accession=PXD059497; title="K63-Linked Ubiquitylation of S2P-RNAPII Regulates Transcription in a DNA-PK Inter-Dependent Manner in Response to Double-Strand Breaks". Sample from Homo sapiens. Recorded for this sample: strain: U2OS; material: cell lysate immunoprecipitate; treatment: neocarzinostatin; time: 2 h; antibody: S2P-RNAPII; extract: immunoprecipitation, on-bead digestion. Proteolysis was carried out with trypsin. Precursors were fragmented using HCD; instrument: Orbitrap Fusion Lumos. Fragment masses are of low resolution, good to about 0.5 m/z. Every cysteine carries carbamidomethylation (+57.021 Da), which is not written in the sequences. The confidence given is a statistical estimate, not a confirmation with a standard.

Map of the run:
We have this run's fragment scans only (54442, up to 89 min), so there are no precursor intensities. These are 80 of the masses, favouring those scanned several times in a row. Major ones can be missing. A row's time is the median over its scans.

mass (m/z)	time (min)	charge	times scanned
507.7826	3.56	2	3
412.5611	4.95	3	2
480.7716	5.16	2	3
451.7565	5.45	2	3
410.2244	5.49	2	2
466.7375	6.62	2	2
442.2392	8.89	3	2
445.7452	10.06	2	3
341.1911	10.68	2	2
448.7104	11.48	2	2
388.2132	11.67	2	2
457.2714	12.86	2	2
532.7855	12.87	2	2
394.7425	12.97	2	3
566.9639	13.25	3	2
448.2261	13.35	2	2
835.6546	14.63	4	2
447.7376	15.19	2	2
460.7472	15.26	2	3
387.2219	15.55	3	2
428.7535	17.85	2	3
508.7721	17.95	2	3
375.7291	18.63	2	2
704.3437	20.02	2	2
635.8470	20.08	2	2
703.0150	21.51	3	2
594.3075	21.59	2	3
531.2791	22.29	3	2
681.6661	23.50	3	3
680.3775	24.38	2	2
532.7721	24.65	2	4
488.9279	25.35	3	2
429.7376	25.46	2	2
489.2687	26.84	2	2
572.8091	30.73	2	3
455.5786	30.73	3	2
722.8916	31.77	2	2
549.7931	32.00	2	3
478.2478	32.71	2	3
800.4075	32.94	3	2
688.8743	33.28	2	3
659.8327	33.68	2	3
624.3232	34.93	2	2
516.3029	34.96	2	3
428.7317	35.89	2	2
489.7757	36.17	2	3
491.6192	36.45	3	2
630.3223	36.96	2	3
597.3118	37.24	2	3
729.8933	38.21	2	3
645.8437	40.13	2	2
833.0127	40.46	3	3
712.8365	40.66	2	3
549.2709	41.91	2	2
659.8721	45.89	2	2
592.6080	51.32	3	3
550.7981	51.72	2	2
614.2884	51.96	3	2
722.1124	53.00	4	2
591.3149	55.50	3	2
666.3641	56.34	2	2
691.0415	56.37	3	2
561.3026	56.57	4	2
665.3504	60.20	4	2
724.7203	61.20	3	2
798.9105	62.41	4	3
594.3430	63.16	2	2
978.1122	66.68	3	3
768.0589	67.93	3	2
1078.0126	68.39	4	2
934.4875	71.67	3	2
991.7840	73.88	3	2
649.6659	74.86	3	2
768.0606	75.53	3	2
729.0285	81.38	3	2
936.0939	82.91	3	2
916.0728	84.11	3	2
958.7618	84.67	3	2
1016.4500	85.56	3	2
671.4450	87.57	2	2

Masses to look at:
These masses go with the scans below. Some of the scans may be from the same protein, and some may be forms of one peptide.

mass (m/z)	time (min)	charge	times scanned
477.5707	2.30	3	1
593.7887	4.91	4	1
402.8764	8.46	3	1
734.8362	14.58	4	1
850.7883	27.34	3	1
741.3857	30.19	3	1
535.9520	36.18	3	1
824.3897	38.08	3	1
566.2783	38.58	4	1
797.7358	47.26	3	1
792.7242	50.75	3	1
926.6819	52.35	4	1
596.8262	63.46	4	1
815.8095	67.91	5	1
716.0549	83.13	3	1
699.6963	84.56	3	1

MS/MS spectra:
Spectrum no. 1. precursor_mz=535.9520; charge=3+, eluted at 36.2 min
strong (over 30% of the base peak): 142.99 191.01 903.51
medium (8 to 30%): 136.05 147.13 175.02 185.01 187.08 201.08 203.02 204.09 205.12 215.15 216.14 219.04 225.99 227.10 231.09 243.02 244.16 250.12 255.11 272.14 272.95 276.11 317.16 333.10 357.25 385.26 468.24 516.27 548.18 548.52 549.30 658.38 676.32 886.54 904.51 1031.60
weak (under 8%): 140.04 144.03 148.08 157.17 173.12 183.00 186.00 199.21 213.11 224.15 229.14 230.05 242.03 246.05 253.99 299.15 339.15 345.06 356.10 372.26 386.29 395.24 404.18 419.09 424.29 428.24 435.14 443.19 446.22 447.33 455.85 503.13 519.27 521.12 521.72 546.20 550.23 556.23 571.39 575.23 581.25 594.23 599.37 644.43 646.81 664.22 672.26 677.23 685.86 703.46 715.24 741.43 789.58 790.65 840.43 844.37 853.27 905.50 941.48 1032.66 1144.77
Annotation: y1 at 175.02, y2 at 272.14, y3 at 385.26, y4 at 548.18, y5 at 676.32, y6 at 789.58, y6++ at 395.24, y7 at 903.51, y8 at 1031.60, y8++ at 516.27, y9 at 1144.77, b2 at 219.04, b3 at 333.10, b5 at 575.23, b6 at 703.46, y2-NH3 at 255.11, y5-H2O at 658.38, b2-H2O at 201.08, a2 at 191.01, Imm-Y at 136.05, y3 M+1 at 386.29, y5 M+1 at 677.23, y7 M+1 at 904.51, y8 M+1 at 1032.66
First choice: SMNEIKNLQYLPR
ID confidence: confident, 99%
Also possible: none close

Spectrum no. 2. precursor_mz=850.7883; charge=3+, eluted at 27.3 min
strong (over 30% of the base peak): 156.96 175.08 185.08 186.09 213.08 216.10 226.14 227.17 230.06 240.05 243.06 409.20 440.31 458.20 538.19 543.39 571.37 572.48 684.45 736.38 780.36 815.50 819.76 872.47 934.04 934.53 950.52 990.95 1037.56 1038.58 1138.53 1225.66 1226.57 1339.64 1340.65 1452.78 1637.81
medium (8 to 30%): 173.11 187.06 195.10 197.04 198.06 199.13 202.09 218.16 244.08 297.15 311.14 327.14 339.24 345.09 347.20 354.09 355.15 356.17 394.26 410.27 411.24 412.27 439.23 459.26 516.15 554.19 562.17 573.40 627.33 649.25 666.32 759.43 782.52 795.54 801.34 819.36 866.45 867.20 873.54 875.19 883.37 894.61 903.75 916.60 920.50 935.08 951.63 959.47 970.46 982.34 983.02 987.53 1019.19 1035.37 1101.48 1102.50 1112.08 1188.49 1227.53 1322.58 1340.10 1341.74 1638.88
Annotation: y1 at 175.08, y3 at 409.20, y4 at 538.19, y5 at 666.32, y6 at 780.36, y8 at 950.52, y9 at 1037.56, y10 at 1138.53, y11 at 1225.66, y12 at 1339.64, y13 at 1452.78, y15 at 1637.81, y15++ at 819.76, y16++ at 883.37, y17++ at 934.04, y18++ at 990.95, b4 at 458.20, b5 at 571.37, b6 at 684.45, b9 at 970.46, b22++ at 1188.49, y12-NH3 at 1322.58, b3-H2O at 311.14, a2 at 173.11, b4 M+1 at 459.26, y8 M+1 at 951.63, y9 M+1 at 1038.58, y11 M+1 at 1226.57, y15 M+1 at 1638.88
First choice: ISKEILTQGQINSTSGLNKESFR
ID confidence: confident, 99%
Also possible: none close

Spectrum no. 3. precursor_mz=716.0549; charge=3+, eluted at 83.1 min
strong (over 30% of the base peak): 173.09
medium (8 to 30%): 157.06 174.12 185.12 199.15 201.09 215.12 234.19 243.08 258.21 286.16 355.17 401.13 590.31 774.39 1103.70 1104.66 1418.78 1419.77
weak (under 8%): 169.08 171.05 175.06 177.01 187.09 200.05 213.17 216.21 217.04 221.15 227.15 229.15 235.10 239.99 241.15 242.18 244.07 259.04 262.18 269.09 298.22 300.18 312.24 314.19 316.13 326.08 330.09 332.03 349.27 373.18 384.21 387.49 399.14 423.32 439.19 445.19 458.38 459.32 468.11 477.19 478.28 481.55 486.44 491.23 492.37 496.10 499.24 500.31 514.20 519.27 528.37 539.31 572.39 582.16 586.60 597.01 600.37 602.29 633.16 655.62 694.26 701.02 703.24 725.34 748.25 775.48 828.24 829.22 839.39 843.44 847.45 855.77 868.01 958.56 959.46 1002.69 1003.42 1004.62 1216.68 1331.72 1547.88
Annotation: y2 at 234.19, y3 at 349.27, y4 at 477.19, y5 at 590.31, y9 at 1002.69, y10 at 1103.70, y11 at 1216.68, y12 at 1331.72, y13 at 1418.78, y14 at 1547.88, b2 at 201.09, b3 at 316.13, b4 at 373.18, b4-H2O at 355.17, a2 at 173.09, y7 or y14++ at 774.39, y13 M+1 at 1419.77
First choice: SLDGLLESDLTDLAILKDSK
ID confidence: confident, 99%
Also possible: none close

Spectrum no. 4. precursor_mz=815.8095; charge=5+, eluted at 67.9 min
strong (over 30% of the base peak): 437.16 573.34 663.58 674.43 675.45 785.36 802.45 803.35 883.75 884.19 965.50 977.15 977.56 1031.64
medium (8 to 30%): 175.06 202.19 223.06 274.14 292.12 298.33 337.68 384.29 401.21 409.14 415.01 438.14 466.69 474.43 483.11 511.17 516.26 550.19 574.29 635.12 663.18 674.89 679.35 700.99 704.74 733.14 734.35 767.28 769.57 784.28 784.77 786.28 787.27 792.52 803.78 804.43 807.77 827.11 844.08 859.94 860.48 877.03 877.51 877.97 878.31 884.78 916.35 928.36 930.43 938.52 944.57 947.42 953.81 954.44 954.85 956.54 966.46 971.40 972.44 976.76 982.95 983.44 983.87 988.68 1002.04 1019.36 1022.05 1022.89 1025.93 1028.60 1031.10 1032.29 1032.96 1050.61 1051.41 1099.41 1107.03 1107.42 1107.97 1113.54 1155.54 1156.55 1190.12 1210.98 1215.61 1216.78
Annotation: y1 at 175.06, y3 at 401.21, y4 at 516.26, y5 at 573.34, y6 at 674.43, y7 at 802.45, y8 at 965.50, y10 at 1215.61, b4 at 437.16, b5 at 550.19, b6 at 679.35, b15++ at 859.94, b20++ at 1113.54, b24+++ at 884.19, b4 M+1 at 438.14, y5 M+1 at 574.29, y7 M+1 at 803.35, y8 M+1 at 966.46, y10 M+1 at 1216.78
First choice: DIAHLEITALCPLRDVPSHSNHGDPLSYYQTGDIIR as its M+1 isotope
ID confidence: confident, 98%
Also possible: none close

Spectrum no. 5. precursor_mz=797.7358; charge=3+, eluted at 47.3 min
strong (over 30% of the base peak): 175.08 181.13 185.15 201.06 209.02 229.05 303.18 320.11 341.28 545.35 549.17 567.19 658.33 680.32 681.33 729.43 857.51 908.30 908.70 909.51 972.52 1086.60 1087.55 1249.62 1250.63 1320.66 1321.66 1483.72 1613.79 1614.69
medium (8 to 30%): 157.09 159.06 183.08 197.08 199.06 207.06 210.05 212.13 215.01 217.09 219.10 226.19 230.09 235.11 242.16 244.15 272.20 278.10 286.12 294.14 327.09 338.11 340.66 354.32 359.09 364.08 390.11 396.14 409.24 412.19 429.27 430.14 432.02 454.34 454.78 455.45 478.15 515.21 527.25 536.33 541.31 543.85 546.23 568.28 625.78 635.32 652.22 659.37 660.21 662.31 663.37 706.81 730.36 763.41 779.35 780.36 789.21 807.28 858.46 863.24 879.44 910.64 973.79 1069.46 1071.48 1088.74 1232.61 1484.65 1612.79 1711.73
Annotation: y1 at 175.08, y2 at 303.18, y4 at 545.35, y5 at 658.33, y6 at 729.43, y7 at 857.51, y7++ at 429.27, y8 at 972.52, y9 at 1086.60, y9++ at 543.85, y10 at 1249.62, y10++ at 625.78, y11 at 1320.66, y12 at 1483.72, y13 at 1612.79, y14 at 1711.73, b2 at 209.02, b3 at 338.11, b4 at 409.24, b6 at 567.19, b7 at 680.32, b7++ at 340.66, b8 at 779.35, b8++ at 390.11, b9 at 908.30, b9++ at 454.78, b10 at 1071.48, b10++ at 536.33, y1-H2O at 157.09, y2-NH3 at 286.12, y10-NH3 at 1232.61, b3-H2O at 320.11, b5-H2O at 478.15, b6-H2O at 549.17, b7-H2O at 662.31, a2 at 181.13, y4-H2O or b10-H2O++ at 527.25, y4 M+1 at 546.23, b6 M+1 at 568.28, y5 M+1 at 659.37, y6 M+1 at 730.36, y7 M+1 at 858.46, y10 M+1 at 1250.63, y12 M+1 at 1484.65
First choice: HAEASAIVEYAYNDKAILEQR
ID confidence: confident, 99%
Also possible: none close

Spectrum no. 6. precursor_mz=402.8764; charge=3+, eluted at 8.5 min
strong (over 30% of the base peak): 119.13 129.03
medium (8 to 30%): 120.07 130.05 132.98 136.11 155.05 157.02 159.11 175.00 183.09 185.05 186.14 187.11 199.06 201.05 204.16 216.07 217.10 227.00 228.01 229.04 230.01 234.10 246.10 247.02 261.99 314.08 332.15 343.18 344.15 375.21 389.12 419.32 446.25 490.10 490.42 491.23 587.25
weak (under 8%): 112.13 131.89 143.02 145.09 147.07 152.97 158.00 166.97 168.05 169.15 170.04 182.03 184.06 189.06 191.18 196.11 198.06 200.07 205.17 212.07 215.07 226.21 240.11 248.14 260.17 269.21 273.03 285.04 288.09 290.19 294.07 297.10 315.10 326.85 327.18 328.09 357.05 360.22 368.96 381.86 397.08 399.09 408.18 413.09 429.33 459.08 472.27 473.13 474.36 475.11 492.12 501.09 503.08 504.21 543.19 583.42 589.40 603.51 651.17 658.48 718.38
Annotation: y1 at 147.07, y2 at 204.16, y3 at 332.15, y4 at 419.32, y6 at 603.51, b2 at 261.99, b3 at 375.21, y1-H2O at 129.03, y2-NH3 at 187.11, b4 or y5 at 490.10
First choice: TCLDNLASKGK
ID confidence: confident, 99%
Also possible: none close

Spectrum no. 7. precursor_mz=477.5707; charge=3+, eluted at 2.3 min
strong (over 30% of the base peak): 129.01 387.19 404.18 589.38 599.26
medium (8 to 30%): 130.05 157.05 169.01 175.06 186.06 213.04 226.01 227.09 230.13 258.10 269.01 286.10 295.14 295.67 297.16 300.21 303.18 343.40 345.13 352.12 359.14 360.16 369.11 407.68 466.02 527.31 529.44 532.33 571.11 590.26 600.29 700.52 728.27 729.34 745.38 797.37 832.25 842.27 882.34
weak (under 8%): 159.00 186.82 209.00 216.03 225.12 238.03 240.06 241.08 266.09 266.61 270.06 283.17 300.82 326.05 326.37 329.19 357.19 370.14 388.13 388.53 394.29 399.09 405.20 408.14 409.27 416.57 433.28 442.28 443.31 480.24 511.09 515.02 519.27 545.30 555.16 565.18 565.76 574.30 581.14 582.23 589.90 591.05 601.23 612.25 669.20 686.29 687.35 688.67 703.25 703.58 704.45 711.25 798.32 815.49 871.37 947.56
Annotation: y1 at 175.06, y2 at 303.18, y3 at 404.18, y4 at 532.33, y5 at 589.38, y5++ at 295.14, y6++ at 352.12, b2 at 286.10, b3 at 387.19, b5 at 599.26, b5++ at 300.21, b6 at 728.27, b7 at 842.27, y1-H2O at 157.05, b3-H2O at 369.11, b5-NH3 at 582.23, a1 at 129.01, a2 at 258.10, a3 at 359.14, b3 M+1 at 388.13, y3 M+1 at 405.20, b5 M+1 at 600.29, b6 M+1 at 729.34
First choice: RETPDENGKTQR
ID confidence: confident, 99%
Also possible: none close

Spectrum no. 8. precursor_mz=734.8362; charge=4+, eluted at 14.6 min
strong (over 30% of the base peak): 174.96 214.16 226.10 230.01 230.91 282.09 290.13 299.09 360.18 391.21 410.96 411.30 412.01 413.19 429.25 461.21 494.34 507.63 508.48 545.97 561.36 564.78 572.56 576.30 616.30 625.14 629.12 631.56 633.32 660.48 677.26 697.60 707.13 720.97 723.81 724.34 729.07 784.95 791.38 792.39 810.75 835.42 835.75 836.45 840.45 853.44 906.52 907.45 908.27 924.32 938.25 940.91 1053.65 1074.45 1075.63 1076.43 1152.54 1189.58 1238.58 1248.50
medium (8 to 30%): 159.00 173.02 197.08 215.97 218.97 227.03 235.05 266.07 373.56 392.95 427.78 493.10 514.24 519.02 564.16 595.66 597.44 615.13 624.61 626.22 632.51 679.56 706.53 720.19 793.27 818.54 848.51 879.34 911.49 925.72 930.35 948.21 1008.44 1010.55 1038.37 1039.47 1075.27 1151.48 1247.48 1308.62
Annotation: y1 at 174.96, y3 at 360.18, y4 at 461.21, y6 at 631.56, y7 at 791.38, y8 at 906.52, y10 at 1151.48, y13++ at 720.19, y14++ at 784.95, y15++ at 835.75, b3 at 429.25, b5 at 625.14, b6 at 724.34, b7 at 853.44, b8 at 924.32, b9-NH3 at 1008.44, b24-H2O++ at 1308.62, y11 or b22++ at 1238.58, y8 M+1 at 907.45
First choice: QYHPVVEATQNTESNSNMDCGLTGKR
ID confidence: confident, 99%
Also possible: none close

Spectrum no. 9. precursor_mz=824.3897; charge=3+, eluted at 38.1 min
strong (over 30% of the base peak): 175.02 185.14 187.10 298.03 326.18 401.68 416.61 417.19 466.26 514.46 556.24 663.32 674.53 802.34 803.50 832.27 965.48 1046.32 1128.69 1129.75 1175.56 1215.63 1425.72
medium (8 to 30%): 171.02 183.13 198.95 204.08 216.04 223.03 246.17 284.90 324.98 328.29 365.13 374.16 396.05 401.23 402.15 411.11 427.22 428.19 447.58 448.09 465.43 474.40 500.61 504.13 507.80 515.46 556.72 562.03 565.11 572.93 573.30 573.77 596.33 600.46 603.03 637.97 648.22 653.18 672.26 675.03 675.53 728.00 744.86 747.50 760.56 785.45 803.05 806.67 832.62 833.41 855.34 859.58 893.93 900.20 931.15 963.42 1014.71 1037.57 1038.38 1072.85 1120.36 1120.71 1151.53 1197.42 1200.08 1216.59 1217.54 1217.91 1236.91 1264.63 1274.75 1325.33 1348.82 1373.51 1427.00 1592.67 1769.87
Annotation: y1 at 175.02, y3 at 401.23, y5 at 573.30, y6 at 674.53, y7 at 802.34, y8 at 965.48, y9 at 1128.69, y10 at 1215.63, y12 at 1425.72, b9++ at 466.26, b10 at 1046.32, b13++ at 672.26, y7-NH3 at 785.45, b13-H2O++ at 663.32, b14-H2O++ at 744.86, a2 at 187.10, y9 M+1 at 1129.75, y10 M+1 at 1216.59
First choice: DVPSHSNHGDPLSYYQTGDIIR
ID confidence: fairly confident, 90%
Also possible: none close

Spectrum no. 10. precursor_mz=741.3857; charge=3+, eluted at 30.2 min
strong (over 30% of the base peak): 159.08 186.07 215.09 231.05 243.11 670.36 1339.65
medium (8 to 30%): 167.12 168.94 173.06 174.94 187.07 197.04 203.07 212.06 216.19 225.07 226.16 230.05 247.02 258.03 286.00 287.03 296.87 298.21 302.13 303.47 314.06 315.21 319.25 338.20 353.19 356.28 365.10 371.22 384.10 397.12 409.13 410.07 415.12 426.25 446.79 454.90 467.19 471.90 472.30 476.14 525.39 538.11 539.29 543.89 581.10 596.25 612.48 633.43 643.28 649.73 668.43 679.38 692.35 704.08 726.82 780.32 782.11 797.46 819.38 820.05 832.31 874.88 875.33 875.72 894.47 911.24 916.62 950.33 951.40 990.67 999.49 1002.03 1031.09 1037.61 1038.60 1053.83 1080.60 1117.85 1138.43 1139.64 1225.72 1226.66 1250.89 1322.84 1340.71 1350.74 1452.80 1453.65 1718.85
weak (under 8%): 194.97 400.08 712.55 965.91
Against scan 2, the neutral mass is about 328.21 Da lighter. The peaks in common include that scan's y8, y9, y10, y11, y12, y13, y15++ and y18++. Moved by the same mass: that scan's b5 to 243.11 (b2 here), b6 to 356.28 (b3 here).
Annotation: y1 at 174.94, y3 at 409.13, y4 at 538.11, y6 at 780.32, y8 at 950.33, y9 at 1037.61, y10 at 1138.43, y11 at 1225.72, y12 at 1339.65, y12++ at 670.36, y13 at 1452.80, y13++ at 726.82, y15++ at 819.38, y18++ at 990.67, b2 at 243.11, b3 at 356.28, b2-H2O at 225.07, b3-H2O at 338.20, b14-H2O++ at 712.55, a2 at 215.09, y9 M+1 at 1038.60, y12 M+1 at 1340.71, y13 M+1 at 1453.65
First choice: EILTQGQINSTSGLNKESFR
ID confidence: confident, 99%
Also possible: none close

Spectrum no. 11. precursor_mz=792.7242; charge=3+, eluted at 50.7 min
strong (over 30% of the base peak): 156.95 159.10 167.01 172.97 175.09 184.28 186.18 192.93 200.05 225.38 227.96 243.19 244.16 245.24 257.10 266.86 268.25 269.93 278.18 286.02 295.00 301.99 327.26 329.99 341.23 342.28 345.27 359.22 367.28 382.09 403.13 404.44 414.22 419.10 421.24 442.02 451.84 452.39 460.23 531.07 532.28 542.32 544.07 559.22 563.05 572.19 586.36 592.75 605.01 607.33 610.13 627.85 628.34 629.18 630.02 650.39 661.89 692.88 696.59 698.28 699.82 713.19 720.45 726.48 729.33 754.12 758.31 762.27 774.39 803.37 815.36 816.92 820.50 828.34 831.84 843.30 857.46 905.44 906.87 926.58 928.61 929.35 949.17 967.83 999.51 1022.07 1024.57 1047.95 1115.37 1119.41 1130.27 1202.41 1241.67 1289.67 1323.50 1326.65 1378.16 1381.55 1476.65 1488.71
Annotation: none
First choice: no peptide assigned

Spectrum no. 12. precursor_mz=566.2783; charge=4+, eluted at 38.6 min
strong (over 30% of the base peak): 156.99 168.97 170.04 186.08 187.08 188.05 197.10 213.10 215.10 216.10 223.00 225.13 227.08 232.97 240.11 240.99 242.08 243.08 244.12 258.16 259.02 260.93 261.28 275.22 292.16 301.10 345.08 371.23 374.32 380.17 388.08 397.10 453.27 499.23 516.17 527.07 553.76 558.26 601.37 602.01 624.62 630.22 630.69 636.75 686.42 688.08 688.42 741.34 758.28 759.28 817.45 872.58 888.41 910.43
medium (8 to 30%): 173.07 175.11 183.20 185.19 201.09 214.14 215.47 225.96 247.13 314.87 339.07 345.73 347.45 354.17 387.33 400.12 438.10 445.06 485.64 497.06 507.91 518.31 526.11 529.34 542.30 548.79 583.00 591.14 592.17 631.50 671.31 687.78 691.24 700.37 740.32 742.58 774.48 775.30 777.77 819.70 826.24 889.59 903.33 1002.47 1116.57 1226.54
Annotation: y2 at 275.22, y3 at 438.10, y4 at 601.37, y5 at 688.42, y6 at 817.45, y7 at 888.41, y8 at 1002.47, y9++ at 558.26, b3 at 243.08, b12++ at 688.08, y5-NH3 at 671.31, a3 at 215.10
First choice: GGQLEEEEKFLNAESYYKK
ID confidence: confident, 99%
Also possible: none close

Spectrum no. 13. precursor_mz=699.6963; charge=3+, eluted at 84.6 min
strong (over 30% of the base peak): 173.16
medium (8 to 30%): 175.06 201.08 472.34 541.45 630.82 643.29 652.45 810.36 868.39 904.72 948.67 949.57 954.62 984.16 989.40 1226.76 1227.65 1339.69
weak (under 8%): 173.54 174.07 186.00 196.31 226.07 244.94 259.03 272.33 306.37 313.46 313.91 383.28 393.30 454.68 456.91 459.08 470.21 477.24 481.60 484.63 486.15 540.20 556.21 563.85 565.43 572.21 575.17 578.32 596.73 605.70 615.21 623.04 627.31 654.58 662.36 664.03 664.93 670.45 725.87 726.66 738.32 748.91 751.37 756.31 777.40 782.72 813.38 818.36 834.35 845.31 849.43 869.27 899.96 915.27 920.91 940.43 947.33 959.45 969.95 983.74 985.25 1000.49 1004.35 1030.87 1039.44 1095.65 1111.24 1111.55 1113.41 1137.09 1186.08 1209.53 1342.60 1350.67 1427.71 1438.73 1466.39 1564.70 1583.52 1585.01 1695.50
Annotation: y1 at 175.06, y6 at 643.29, y7 at 756.31, b12++ at 563.85, b7-H2O at 652.45, y3++ or b4++ at 201.08, y12 or b13 at 1227.65
First choice: QSLAQAAAQEAGTLLDAGQPR as its M+1 isotope
ID confidence: leaning, 75%
Also possible: something else (doubtful, 25%)

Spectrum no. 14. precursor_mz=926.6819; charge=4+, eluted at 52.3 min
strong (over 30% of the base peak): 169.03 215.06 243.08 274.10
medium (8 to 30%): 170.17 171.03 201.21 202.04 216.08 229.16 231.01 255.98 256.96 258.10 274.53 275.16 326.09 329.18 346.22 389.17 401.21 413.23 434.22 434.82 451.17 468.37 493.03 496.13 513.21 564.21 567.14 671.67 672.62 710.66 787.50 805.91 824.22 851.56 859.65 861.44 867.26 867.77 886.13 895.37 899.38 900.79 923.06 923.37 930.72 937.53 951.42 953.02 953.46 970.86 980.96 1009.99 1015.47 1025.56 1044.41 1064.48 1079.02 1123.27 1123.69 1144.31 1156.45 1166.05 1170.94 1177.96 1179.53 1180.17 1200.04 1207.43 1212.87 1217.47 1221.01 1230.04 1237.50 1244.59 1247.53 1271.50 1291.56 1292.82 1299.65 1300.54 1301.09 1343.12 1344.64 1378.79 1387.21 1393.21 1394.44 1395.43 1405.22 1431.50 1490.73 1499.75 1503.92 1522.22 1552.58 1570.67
Annotation: none
First choice: none found

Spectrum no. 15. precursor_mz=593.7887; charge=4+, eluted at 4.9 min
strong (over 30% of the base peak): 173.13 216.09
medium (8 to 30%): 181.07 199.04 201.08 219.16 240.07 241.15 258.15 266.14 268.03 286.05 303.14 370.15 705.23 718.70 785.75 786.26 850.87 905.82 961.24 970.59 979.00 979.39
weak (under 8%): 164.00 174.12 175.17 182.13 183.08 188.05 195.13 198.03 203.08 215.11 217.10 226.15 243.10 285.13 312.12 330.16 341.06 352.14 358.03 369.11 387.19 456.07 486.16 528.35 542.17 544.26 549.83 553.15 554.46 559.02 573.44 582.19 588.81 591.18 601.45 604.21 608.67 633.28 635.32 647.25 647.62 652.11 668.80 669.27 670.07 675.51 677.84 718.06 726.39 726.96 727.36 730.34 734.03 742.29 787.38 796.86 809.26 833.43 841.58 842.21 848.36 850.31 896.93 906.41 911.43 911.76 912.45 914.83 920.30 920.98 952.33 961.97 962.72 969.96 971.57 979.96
Annotation: y2 at 219.16, y6 at 705.23, y7 at 833.43, y8 at 970.59, y13++ at 786.26, y14++ at 850.87, y16++ at 979.00, b2 at 216.09, b3 at 303.14, b18+++ at 718.70, y2-H2O at 201.08, y3-H2O at 330.16, b2-NH3 at 199.04, b3-H2O at 285.13, b3-NH3 at 286.05, y8 M+1 at 971.57
First choice: SQSIEQESQEKQHKNKDETV
ID confidence: confident, 99%
Also possible: none close

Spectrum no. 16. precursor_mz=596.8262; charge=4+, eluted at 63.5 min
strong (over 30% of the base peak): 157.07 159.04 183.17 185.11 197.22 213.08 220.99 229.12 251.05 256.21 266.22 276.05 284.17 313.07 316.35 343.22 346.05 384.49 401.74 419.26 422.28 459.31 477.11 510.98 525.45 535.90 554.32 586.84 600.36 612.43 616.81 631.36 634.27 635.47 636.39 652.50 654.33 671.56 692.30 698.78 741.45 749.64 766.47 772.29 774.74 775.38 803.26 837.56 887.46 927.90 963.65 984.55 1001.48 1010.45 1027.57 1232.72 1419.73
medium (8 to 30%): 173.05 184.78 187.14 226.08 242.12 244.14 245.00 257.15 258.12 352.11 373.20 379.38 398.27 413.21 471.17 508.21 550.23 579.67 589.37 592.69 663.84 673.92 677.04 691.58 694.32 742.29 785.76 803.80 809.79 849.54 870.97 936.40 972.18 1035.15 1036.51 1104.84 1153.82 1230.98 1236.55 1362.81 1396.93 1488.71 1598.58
Annotation: y2 at 284.17, y4 at 525.45, y6 at 766.47, y7 at 837.56, y11++ at 634.27, y12++ at 698.78, y13++ at 772.29, y15++ at 887.46, y17++ at 1001.48, y18++ at 1036.51, y18+++ at 691.58, b6 at 612.43, b7 at 741.45, b10+++ at 373.20, b11 at 1232.72, b11++ at 616.81, b12++ at 652.50, b14++ at 774.74, b15++ at 809.79, y2-H2O at 266.22, precursor-H2O++++ at 592.69, b7 M+1 at 742.29
First choice: KALALDETFKDAEDALQKLHK
ID confidence: confident, 99%
Also possible: none close

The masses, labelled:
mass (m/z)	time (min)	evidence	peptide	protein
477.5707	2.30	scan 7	RETPDENGKTQR	RSBN1
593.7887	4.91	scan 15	SQSIEQESQEKQHKNKDETV	PRPF38B
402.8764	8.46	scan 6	TCLDNLASKGK	IQGAP1
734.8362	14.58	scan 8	QYHPVVEATQNTESNSNMDCGLTGKR	RSBN1
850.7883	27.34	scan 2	ISKEILTQGQINSTSGLNKESFR	RSBN1
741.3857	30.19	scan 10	EILTQGQINSTSGLNKESFR	RSBN1
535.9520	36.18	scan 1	SMNEIKNLQYLPR	RSBN1
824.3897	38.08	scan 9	DVPSHSNHGDPLSYYQTGDIIR	TTC14
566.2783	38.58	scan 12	GGQLEEEEKFLNAESYYKK	TTC14
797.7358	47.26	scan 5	HAEASAIVEYAYNDKAILEQR	PUM3
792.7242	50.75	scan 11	not assigned	-
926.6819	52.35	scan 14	not assigned	-
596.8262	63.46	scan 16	KALALDETFKDAEDALQKLHK	TTC14
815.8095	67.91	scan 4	DIAHLEITALCPLRDVPSHSNHGDPLSYYQTGDIIR as its M+1 isotope	TTC14
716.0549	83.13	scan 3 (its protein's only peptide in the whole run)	SLDGLLESDLTDLAILKDSK	FOXRED2 (rests on one peptide)
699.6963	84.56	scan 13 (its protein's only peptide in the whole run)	QSLAQAAAQEAGTLLDAGQPR as its M+1 isotope (uncertain)	TTC34, if the peptide is right (rests on one peptide)

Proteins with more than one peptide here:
- Scans 1, 2, 7, 8 and 10: 5 peptides of Lysine-specific demethylase 9 (RSBN1, Q5VWQ0). These scans cover residues 234-245, 288-310, 554-566 and 703-728 of its 802 residues.
- Scans 4, 9, 12 and 16: 4 peptides of Tetratricopeptide repeat protein 14 (TTC14, Q96N46). These scans cover residues 155-190 and 389-427 of its 770 residues.